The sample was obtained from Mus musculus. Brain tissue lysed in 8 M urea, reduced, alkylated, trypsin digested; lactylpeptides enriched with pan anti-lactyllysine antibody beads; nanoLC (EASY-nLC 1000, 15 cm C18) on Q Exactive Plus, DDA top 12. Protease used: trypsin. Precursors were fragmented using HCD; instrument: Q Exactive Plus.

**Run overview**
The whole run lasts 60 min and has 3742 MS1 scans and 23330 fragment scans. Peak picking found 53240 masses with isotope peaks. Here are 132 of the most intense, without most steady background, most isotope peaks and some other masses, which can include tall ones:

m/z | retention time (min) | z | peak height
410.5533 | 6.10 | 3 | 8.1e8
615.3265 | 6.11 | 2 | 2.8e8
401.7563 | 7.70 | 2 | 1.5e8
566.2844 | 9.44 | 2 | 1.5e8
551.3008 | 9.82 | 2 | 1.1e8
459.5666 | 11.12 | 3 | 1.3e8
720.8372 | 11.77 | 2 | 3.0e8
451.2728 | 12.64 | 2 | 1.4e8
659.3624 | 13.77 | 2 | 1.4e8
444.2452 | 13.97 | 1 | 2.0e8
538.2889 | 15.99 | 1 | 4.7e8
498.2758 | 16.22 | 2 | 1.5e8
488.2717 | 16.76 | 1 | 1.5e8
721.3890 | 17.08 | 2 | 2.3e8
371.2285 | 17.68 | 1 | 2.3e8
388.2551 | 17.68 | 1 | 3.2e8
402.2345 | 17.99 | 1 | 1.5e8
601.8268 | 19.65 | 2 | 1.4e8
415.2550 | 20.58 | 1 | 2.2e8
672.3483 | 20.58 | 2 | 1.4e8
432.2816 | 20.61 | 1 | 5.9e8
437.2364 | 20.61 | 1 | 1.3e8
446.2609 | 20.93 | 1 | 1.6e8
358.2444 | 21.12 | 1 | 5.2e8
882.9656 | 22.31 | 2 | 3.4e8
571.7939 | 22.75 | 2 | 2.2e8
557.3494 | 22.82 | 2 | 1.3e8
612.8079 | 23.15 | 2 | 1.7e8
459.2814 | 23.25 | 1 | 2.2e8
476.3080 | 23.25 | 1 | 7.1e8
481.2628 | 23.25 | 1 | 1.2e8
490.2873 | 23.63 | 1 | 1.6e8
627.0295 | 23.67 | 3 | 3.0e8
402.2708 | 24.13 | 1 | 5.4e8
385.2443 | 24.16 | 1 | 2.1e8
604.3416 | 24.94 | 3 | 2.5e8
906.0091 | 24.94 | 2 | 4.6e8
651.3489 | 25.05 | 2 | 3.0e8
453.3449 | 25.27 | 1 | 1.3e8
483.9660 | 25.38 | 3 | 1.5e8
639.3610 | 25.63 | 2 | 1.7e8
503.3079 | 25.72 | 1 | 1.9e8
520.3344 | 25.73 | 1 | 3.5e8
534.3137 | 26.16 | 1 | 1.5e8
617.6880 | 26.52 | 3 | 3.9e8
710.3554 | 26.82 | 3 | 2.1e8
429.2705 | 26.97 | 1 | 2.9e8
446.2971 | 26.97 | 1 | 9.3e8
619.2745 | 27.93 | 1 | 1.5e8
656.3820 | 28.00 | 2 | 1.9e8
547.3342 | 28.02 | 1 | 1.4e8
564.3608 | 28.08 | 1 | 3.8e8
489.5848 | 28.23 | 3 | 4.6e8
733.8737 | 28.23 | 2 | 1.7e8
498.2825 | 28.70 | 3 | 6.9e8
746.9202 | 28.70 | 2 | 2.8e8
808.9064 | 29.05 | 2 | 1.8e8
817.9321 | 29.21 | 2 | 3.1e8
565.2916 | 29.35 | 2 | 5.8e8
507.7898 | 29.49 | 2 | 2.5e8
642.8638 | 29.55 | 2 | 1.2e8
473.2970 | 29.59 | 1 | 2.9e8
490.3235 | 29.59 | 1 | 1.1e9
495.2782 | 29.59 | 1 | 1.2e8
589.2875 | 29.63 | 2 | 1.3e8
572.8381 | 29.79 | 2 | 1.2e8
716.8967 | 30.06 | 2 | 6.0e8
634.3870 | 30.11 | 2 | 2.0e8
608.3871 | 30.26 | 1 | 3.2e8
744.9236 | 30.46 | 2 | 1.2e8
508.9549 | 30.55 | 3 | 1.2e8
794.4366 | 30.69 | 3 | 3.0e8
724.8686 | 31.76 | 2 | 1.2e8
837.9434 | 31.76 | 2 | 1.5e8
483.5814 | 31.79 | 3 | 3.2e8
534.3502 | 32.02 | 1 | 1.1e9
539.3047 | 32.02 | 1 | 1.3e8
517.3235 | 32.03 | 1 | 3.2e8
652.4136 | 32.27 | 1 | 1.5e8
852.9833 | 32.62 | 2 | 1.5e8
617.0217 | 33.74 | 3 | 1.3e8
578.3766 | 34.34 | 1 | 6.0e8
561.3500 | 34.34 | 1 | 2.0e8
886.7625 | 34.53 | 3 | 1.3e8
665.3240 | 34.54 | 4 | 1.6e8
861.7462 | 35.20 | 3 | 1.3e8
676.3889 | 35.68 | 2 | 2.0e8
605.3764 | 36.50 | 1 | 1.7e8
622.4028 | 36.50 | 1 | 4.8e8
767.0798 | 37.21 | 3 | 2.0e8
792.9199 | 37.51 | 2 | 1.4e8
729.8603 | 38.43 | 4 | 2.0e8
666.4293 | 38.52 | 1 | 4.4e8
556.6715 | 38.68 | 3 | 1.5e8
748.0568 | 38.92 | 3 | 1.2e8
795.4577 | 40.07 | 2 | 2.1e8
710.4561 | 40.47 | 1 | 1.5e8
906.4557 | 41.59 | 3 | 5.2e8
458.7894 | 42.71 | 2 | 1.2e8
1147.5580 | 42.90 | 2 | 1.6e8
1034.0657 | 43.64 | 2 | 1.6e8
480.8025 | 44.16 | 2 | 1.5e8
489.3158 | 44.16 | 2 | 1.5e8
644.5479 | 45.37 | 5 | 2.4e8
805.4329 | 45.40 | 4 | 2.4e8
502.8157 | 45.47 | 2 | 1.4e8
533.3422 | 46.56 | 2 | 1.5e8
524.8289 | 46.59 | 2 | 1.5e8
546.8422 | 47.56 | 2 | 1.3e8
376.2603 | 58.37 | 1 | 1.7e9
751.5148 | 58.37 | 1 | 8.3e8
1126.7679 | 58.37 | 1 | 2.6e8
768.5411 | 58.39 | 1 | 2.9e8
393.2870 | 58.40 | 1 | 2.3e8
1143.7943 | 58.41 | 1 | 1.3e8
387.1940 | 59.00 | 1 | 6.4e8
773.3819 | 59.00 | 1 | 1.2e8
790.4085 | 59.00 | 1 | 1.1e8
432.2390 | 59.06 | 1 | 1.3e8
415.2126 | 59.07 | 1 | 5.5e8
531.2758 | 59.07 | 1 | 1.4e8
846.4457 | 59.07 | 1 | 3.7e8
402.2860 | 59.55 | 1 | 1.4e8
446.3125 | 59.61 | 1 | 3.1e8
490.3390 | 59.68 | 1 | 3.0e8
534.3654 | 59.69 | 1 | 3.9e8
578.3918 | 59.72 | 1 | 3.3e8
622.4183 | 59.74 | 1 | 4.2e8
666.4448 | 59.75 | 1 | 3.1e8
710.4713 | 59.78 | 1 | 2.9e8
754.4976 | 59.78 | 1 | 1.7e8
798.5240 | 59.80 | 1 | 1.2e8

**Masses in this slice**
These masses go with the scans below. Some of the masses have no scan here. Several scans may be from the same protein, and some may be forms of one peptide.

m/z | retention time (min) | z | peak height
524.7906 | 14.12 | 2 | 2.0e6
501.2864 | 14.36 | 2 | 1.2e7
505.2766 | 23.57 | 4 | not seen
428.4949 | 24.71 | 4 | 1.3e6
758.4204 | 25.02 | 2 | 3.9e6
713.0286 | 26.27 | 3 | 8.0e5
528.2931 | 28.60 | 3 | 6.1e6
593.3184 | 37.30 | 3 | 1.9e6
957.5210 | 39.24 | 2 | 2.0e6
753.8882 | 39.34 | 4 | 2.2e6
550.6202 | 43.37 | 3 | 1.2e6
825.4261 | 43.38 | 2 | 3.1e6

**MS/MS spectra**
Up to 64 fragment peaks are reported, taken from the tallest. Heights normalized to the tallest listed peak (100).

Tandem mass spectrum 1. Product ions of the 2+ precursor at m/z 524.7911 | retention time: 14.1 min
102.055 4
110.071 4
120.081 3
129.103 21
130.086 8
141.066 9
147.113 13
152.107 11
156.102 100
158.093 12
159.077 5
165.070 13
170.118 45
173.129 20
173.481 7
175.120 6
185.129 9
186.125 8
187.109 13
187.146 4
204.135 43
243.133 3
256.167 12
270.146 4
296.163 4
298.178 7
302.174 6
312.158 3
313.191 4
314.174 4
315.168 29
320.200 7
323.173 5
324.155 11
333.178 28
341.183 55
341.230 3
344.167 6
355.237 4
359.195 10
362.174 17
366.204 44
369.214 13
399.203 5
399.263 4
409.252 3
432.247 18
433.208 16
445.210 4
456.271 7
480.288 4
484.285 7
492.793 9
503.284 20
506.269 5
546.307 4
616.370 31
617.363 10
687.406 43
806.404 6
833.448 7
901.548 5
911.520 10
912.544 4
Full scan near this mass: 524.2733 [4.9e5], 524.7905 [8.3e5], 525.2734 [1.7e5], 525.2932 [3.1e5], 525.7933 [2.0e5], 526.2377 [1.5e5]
Assignments:
147.11 → y1 +K
204.14 → y2 +G
333.18 → y3 +E
432.25 → y4 +V
503.28 → y5 +A
616.37 → y6 +L
687.41 → y7 +A
362.17 → b2 +M[+15.9949]K[+86.0368]
129.10 → y1-H2O
130.09 → y1-NH3
186.13 → y2-H2O
187.11 → y2-NH3
315.17 → y3-H2O
298.18 → b2-CH4SO
344.17 → b2-H2O
369.21 → b3-CH4SO
492.79 → precursor-CH4SO(2+)
256.17 → int. ALA
355.24 → int. ALAV
399.26 → int. K[+86.0368]AL
102.06 → E immonium
Proposed peptide: M[+15.9949]K[+86.0368]ALAVEGK, fairly confident
Source protein: Spectrin beta chain, non-erythrocytic 1 (Sptbn1, Q62261)

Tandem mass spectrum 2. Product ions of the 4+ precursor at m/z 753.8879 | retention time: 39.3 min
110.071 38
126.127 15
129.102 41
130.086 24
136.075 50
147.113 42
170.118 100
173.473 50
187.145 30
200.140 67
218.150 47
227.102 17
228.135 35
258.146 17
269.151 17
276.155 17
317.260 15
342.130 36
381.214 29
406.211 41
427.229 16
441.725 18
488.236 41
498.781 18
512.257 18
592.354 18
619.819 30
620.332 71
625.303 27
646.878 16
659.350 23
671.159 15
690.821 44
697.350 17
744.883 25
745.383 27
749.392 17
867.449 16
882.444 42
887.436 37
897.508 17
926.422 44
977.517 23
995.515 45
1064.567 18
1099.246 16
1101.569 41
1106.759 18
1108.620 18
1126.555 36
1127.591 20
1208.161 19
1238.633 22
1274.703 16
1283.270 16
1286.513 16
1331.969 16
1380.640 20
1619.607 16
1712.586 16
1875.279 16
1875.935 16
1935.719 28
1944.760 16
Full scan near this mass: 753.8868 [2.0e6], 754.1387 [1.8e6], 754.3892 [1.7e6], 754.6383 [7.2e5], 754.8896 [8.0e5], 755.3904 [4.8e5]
Assignments:
147.11 → y1 +K
276.16 → y2 +E
488.24 → y4 +PD
625.30 → y5 +H
926.42 → y8 +SVD
1380.64 → y12
690.82 → y12(2+)
228.14 → b2 +NL
620.33 → b16(3+)
129.10 → y1-H2O
130.09 → y1-NH3
258.15 → y2-H2O
200.14 → a2
749.39 → precursor-H2O(4+)
342.13 → int. DPE
110.07 → H immonium
Proposed peptide: NLAEQHLGLTK[+86.0368]LLDPEDISVDHPDEK, tentative
Source protein: Spectrin beta chain, non-erythrocytic 1 (Sptbn1, Q62261), if the peptide is right

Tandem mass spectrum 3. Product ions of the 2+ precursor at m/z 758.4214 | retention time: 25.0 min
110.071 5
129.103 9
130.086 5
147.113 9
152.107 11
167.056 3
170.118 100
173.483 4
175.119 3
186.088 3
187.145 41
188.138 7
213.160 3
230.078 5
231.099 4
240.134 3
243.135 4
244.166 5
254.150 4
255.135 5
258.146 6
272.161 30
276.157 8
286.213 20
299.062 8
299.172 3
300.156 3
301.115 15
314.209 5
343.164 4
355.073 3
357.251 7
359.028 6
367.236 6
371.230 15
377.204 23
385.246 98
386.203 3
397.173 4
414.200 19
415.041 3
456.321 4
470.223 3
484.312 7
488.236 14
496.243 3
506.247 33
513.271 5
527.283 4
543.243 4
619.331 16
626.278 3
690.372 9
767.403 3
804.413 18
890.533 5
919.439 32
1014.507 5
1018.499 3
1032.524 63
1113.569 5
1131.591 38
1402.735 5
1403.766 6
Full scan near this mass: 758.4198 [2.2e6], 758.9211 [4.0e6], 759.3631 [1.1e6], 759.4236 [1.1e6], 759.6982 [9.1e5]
Assignments:
147.11 → y1 +K
276.16 → y2 +E
377.20 → y3 +T
506.25 → y4 +E
619.33 → y5 +I
690.37 → y6 +A
804.41 → y7 +N
919.44 → y8 +D
1032.52 → y9 +L
1131.59 → y10 +V
1402.74 → y12 +GK[+86.0368]
385.25 → b3 +IGK[+86.0368]
484.31 → b4 +V
129.10 → y1-H2O
130.09 → y1-NH3
258.15 → y2-H2O
488.24 → y4-H2O
1014.51 → y9-H2O
367.24 → b3-H2O
357.25 → a3
456.32 → a4
186.09 → int. NA
213.16 → int. VL
230.08 → int. DN
231.10 → int. ET
243.14 → int. IE
244.17 → int. GK[+86.0368]-CO
272.16 → int. GK[+86.0368]
286.21 → int. K[+86.0368]V-CO
299.17 → int. NAI
301.12 → int. DNA
314.21 → int. K[+86.0368]V
343.16 → int. LDN
371.23 → int. GK[+86.0368]V
414.20 → int. LDNA
Proposed peptide: IGK[+86.0368]VLDNAIETEK, fairly confident
Source protein: Spectrin beta chain, non-erythrocytic 1 (Sptbn1, Q62261)

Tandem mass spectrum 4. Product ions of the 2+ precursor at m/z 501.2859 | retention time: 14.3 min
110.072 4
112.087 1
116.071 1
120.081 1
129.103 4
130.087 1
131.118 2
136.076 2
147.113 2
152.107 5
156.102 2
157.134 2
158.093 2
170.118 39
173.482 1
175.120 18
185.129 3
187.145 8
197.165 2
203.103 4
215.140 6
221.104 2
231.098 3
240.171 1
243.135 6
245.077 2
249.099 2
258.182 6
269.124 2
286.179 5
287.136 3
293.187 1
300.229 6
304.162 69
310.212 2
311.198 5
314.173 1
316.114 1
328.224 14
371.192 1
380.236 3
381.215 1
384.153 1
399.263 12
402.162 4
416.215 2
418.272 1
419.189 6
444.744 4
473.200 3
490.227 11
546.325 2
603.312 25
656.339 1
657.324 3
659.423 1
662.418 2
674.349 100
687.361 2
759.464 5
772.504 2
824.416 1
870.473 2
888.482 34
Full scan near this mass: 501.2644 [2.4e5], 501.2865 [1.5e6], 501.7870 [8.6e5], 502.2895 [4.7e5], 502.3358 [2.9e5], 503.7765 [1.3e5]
Assignments:
175.12 → y1 +R
304.16 → y2 +E
419.19 → y3 +D
490.23 → y4 +A
603.31 → y5 +L
674.35 → y6 +A
888.48 → y7 +K[+86.0368]
444.74 → y7(2+)
328.22 → b2 +IK[+86.0368]
399.26 → b3 +A
158.09 → y1-NH3
287.14 → y2-NH3
402.16 → y3-NH3
473.20 → y4-NH3
656.34 → y6-H2O
657.32 → y6-NH3
870.47 → y7-H2O
310.21 → b2-H2O
311.20 → b2-NH3
300.23 → a2
157.13 → int. AL-CO
185.13 → int. AL
245.08 → int. DE
258.18 → int. K[+86.0368]A-CO
286.18 → int. K[+86.0368]A
316.11 → int. ADE
371.19 → int. ALAD
112.09 → R-NH3 immonium
Proposed peptide: IK[+86.0368]ALADER, fairly confident
Source protein: Spectrin beta chain, non-erythrocytic 1 (Sptbn1, Q62261) (or a close relative)

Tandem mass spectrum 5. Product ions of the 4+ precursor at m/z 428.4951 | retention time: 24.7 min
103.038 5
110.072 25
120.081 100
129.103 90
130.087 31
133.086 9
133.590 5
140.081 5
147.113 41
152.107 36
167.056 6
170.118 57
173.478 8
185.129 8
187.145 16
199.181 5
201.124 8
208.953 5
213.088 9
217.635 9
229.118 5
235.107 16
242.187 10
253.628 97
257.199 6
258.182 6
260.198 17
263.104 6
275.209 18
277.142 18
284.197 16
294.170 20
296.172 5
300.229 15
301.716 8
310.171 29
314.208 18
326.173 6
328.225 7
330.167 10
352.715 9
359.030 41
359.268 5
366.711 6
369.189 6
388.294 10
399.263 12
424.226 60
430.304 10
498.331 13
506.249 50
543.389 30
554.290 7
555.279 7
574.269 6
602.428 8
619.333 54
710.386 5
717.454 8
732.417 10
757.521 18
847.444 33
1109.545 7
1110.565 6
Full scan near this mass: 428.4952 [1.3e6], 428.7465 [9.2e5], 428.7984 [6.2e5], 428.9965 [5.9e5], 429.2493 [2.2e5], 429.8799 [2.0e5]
Assignments:
147.11 → y1 +K
275.21 → y2 +K
388.29 → y3 +L
602.43 → y4 +K[+86.0368]
301.72 → y4(2+)
717.45 → y5 +D
294.17 → b2 +HR
506.25 → b4 +PD
253.63 → b4(2+)
619.33 → b5 +L
310.17 → b5(2+)
732.42 → b6 +I
366.71 → b6(2+)
847.44 → b7 +D
424.23 → b7(2+)
1109.55 → b9 +FD
555.28 → b9(2+)
129.10 → y1-H2O
130.09 → y1-NH3
257.20 → y2-H2O
258.18 → y2-NH3
277.14 → b2-NH3
201.12 → int. DL-CO
213.09 → int. PD
229.12 → int. DL
235.11 → int. DF-CO
242.19 → int. LK
263.10 → int. DF
300.23 → int. K[+86.0368]L-CO
326.17 → int. PDL
328.23 → int. K[+86.0368]L
330.17 → int. DK[+86.0368]
369.19 → int. RPD
110.07 → H immonium
120.08 → F immonium
Proposed peptide: HRPDLIDFDK[+86.0368]LKK, fairly confident
Source protein: Spectrin beta chain, non-erythrocytic 1 (Sptbn1, Q62261)

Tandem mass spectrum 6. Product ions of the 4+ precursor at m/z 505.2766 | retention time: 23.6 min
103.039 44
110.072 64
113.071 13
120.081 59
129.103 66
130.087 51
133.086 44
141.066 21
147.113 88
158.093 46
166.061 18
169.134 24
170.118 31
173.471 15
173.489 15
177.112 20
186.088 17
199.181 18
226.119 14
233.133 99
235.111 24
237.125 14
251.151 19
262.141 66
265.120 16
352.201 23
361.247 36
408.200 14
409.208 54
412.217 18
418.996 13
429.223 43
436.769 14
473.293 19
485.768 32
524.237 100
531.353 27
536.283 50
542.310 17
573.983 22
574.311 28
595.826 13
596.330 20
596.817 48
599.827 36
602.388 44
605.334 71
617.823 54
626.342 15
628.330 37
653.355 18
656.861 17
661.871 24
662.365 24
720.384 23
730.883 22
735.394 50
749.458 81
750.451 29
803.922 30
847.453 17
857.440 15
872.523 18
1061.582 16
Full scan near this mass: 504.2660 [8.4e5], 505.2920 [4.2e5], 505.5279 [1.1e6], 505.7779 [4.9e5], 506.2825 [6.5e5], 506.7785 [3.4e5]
Assignments:
147.11 → y1 +K
262.14 → y2 +D
409.21 → y3 +F
524.24 → y4 +D
628.33 → y10(2+)
735.39 → y11(2+) +K[+86.0368]
803.92 → y12(2+) +H
536.28 → y12(3+)
573.98 → y13(3+) +I
186.09 → b2 +NA
129.10 → y1-H2O
130.09 → y1-NH3
158.09 → a2
110.07 → H immonium
120.08 → F immonium
Proposed peptide: NALIHK[+86.0368]HRPDLIDFDK, fairly confident
Source protein: Spectrin beta chain, non-erythrocytic 1 (Sptbn1, Q62261) (or a close relative)

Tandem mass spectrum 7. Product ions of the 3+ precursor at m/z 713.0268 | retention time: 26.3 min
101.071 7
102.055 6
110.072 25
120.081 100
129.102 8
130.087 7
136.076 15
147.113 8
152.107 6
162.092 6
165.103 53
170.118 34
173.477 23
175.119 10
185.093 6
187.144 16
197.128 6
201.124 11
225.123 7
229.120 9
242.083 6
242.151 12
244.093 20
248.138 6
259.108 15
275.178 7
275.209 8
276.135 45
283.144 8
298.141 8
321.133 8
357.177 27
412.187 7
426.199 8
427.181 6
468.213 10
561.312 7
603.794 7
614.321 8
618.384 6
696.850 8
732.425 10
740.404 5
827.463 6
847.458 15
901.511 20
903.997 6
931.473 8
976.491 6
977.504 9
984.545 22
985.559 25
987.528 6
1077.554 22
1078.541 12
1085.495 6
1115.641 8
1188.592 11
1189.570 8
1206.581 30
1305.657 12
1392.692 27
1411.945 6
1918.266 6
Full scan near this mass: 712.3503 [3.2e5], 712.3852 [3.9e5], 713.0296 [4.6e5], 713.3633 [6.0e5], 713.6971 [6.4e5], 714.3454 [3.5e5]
Assignments:
147.11 → y1 +K
275.21 → y2 +K
618.38 → y4 +K[+86.0368]E
732.43 → y5 +N
847.46 → y6 +D
976.49 → y7 +E
1077.55 → y8 +T
1206.58 → y9 +E
603.79 → y9(2+)
1305.66 → y10 +V
1392.69 → y11 +S
696.85 → y11(2+)
276.14 → b2 +FQ
931.47 → b8
129.10 → y1-H2O
130.09 → y1-NH3
1188.59 → y9-H2O
1189.57 → y9-NH3
259.11 → b2-NH3
248.14 → a2
201.12 → int. IS
229.12 → int. DI
242.15 → int. QI
244.09 → int. QD
357.18 → int. IQD
101.07 → Q immonium
102.06 → E immonium
120.08 → F immonium
Proposed peptide: FQIQDISVETEDNK[+86.0368]EKK, fairly confident
Source protein: Spectrin beta chain, non-erythrocytic 1 (Sptbn1, Q62261)

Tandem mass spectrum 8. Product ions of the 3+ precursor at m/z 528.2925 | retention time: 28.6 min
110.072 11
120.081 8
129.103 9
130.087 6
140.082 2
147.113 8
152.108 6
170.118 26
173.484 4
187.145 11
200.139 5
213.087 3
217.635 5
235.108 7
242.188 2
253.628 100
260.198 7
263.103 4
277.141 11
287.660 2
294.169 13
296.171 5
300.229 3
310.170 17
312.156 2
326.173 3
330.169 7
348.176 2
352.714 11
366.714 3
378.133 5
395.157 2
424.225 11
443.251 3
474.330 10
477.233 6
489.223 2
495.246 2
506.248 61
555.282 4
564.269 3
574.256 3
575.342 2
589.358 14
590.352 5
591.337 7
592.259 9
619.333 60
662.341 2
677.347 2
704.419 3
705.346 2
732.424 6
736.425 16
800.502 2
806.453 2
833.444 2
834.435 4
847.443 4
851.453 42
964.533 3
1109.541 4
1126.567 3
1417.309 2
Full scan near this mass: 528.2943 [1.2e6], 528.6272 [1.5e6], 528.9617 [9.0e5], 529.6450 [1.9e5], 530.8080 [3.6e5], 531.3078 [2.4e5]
Compared with scan 5, this peptide measures about 128.10 Da lighter. Shared peaks include scan 5's b5, b5(2+), b6, b6(2+), b7, b7(2+), b9 and y1. Moved by the same mass: that scan's y3 to 260.20 (y2 here), y4 to 474.33 (y3 here), y5 to 589.36 (y4 here).
Assignments:
147.11 → y1 +K
260.20 → y2 +L
474.33 → y3 +K[+86.0368]
589.36 → y4 +D
736.43 → y5 +F
851.45 → y6 +D
964.53 → y7 +I
294.17 → b2 +HR
506.25 → b4 +PD
253.63 → b4(2+)
619.33 → b5 +L
310.17 → b5(2+)
732.42 → b6 +I
366.71 → b6(2+)
847.44 → b7 +D
424.23 → b7(2+)
1109.54 → b9 +FD
662.34 → b10(2+) +K[+86.0368]
129.10 → y1-H2O
130.09 → y1-NH3
242.19 → y2-H2O
833.44 → y6-H2O
834.44 → y6-NH3
277.14 → b2-NH3
489.22 → b4-NH3
591.34 → a5
704.42 → a6
213.09 → int. PD
235.11 → int. DF-CO
263.10 → int. DF
326.17 → int. PDL
330.17 → int. DK[+86.0368]
378.13 → int. DFD
443.25 → int. DK[+86.0368]L
477.23 → int. FDK[+86.0368]
592.26 → int. DFDK[+86.0368]
110.07 → H immonium
120.08 → F immonium
Proposed peptide: HRPDLIDFDK[+86.0368]LK, fairly confident
Source protein: Spectrin beta chain, non-erythrocytic 1 (Sptbn1, Q62261) (or a close relative)

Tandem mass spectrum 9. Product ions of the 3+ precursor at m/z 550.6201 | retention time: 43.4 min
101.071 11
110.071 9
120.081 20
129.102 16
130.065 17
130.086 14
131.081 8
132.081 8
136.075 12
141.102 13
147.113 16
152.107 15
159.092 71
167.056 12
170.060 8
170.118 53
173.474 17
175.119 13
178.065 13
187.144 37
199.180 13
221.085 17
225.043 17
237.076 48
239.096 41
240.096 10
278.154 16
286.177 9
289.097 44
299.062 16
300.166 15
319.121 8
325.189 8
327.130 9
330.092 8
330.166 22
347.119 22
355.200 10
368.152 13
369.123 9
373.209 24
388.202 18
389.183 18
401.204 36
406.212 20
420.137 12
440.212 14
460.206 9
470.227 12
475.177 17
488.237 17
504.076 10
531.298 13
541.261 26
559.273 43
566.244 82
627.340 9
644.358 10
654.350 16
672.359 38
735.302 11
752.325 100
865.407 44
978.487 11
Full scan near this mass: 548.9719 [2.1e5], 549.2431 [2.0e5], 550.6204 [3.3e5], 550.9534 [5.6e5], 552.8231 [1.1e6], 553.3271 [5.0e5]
Assignments:
147.11 → y1 +K
278.15 → y2 +M
406.21 → y3 +Q
566.24 → y4 +C[+57.0215]
752.33 → y5 +W
865.41 → y6 +L
978.49 → y7 +L
373.21 → b3 +SAK[+86.0368]
488.24 → b4 +D
559.27 → b5 +A
672.36 → b6 +L
129.10 → y1-H2O
130.09 → y1-NH3
388.20 → y3-H2O
389.18 → y3-NH3
735.30 → y5-NH3
368.15 → y5-NH3(2+)
355.20 → b3-H2O
470.23 → b4-H2O
541.26 → b5-H2O
654.35 → b6-H2O
131.08 → a2
644.36 → a6
286.18 → int. AK[+86.0368]
289.10 → int. C[+57.0215]Q
319.12 → int. WC[+57.0215]-CO
330.17 → int. K[+86.0368]D
347.12 → int. WC[+57.0215]
401.20 → int. AK[+86.0368]D
420.14 → int. C[+57.0215]QM
475.18 → int. WC[+57.0215]Q
101.07 → Q immonium
159.09 → W immonium
Proposed peptide: SAK[+86.0368]DALLLWC[+57.0215]QMK, fairly confident
Source protein: Spectrin beta chain, non-erythrocytic 1 (Sptbn1, Q62261) (or a close relative)

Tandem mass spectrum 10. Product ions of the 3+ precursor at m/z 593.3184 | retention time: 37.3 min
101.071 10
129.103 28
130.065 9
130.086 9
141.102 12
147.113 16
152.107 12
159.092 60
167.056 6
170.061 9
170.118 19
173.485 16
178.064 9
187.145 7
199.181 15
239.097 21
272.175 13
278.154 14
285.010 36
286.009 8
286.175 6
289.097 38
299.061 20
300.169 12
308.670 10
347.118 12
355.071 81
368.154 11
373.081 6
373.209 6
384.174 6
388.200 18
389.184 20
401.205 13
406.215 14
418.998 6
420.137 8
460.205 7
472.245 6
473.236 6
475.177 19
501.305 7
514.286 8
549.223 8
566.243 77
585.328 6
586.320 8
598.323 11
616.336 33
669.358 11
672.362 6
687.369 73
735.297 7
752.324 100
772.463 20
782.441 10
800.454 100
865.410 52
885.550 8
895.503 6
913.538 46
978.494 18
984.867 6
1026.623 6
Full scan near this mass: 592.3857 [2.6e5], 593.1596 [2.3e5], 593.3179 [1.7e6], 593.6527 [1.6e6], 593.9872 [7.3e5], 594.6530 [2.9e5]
Assignments:
147.11 → y1 +K
278.15 → y2 +M
406.22 → y3 +Q
566.24 → y4 +C[+57.0215]
752.32 → y5 +W
865.41 → y6 +L
978.49 → y7 +L
373.21 → b3 +K[+86.0368]SA
501.31 → b4 +K
616.34 → b5 +D
308.67 → b5(2+)
687.37 → b6 +A
800.45 → b7 +L
913.54 → b8 +L
1026.62 → b9 +L
129.10 → y1-H2O
130.09 → y1-NH3
388.20 → y3-H2O
389.18 → y3-NH3
549.22 → y4-NH3
735.30 → y5-NH3
368.15 → y5-NH3(2+)
598.32 → b5-H2O
669.36 → b6-H2O
782.44 → b7-H2O
187.15 → a1
772.46 → a7
272.18 → int. LW-CO
289.10 → int. C[+57.0215]Q
300.17 → int. LW
347.12 → int. WC[+57.0215]
420.14 → int. C[+57.0215]QM
460.21 → int. LWC[+57.0215]
475.18 → int. WC[+57.0215]Q
101.07 → Q immonium
159.09 → W immonium
Proposed peptide: K[+86.0368]SAKDALLLWC[+57.0215]QMK, tentative / KSAK[+86.0368]DALLLWC[+57.0215]QMK, tentative
Too few site-determining ions to place the modification firmly.
Source protein: Spectrin beta chain, non-erythrocytic 1 (Sptbn1, Q62261)

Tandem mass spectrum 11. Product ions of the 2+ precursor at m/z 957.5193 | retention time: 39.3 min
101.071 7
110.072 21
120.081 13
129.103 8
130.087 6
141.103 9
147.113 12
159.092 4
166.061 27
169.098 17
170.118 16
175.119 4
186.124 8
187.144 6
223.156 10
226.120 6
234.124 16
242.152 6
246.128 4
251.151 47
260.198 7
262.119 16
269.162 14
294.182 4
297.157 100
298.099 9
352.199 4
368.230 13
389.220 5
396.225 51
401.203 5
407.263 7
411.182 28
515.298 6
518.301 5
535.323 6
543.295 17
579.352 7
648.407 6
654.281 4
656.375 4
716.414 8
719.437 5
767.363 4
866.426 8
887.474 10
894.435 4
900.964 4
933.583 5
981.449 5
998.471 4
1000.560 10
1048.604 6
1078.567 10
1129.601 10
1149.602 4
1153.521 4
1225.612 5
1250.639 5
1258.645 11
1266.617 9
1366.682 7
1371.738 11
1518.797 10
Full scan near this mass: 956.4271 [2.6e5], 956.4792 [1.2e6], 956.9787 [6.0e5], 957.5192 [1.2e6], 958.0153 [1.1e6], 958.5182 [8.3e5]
Assignments:
147.11 → y1 +K
260.20 → y2 +L
407.26 → y3 +F
535.32 → y4 +Q
648.41 → y5 +L
719.44 → y6 +A
933.58 → y7 +K[+86.0368]
1048.60 → y8 +D
900.96 → y14(2+)
251.15 → b2 +IH
411.18 → b3 +C[+57.0215]
767.36 → b6 +LEN
866.43 → b7 +V
981.45 → b8 +D
1266.62 → b10 +K[+86.0368]A
129.10 → y1-H2O
130.09 → y1-NH3
518.30 → y4-NH3
223.16 → a2
389.22 → int. LQF
401.20 → int. DK[+86.0368]A
101.07 → Q immonium
110.07 → H immonium
120.08 → F immonium
Proposed peptide: IHC[+57.0215]LENVDK[+86.0368]ALQFLK, fairly confident
Source protein: Spectrin beta chain, non-erythrocytic 1 (Sptbn1, Q62261) (or a close relative)

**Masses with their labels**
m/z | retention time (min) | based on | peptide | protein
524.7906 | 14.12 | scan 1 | M[+15.9949]K[+86.0368]ALAVEGK | Sptbn1
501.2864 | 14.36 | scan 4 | IK[+86.0368]ALADER | Sptbn1 (or a close relative)
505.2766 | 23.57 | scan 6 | NALIHK[+86.0368]HRPDLIDFDK | Sptbn1 (or a close relative)
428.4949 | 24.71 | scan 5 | HRPDLIDFDK[+86.0368]LKK | Sptbn1
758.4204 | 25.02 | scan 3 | IGK[+86.0368]VLDNAIETEK | Sptbn1
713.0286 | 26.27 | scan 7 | FQIQDISVETEDNK[+86.0368]EKK | Sptbn1
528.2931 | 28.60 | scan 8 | HRPDLIDFDK[+86.0368]LK | Sptbn1 (or a close relative)
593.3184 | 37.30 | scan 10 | K[+86.0368]SAKDALLLWC[+57.0215]QMK (site uncertain) | Sptbn1
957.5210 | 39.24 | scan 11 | IHC[+57.0215]LENVDK[+86.0368]ALQFLK | Sptbn1 (or a close relative)
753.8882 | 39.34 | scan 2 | NLAEQHLGLTK[+86.0368]LLDPEDISVDHPDEK (only a guess) | Sptbn1, if the peptide is right
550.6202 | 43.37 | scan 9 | SAK[+86.0368]DALLLWC[+57.0215]QMK | Sptbn1 (or a close relative)
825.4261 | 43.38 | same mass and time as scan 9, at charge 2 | SAK[+86.0368]DALLLWC[+57.0215]QMK | Sptbn1 (or a close relative)

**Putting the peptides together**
- Scans 1, 3, 4, 5, 6, 7, 8, 9, 10 and 11: 10 peptides of Spectrin beta chain, non-erythrocytic 1 (Sptbn1, Q62261). These scans cover residues 45-52, 110-124, 157-186, 209-227, 280-288 and 290-302 of its 2363 residues. 5 of the peptides could also come from a close relative. Scan 2 may belong here too.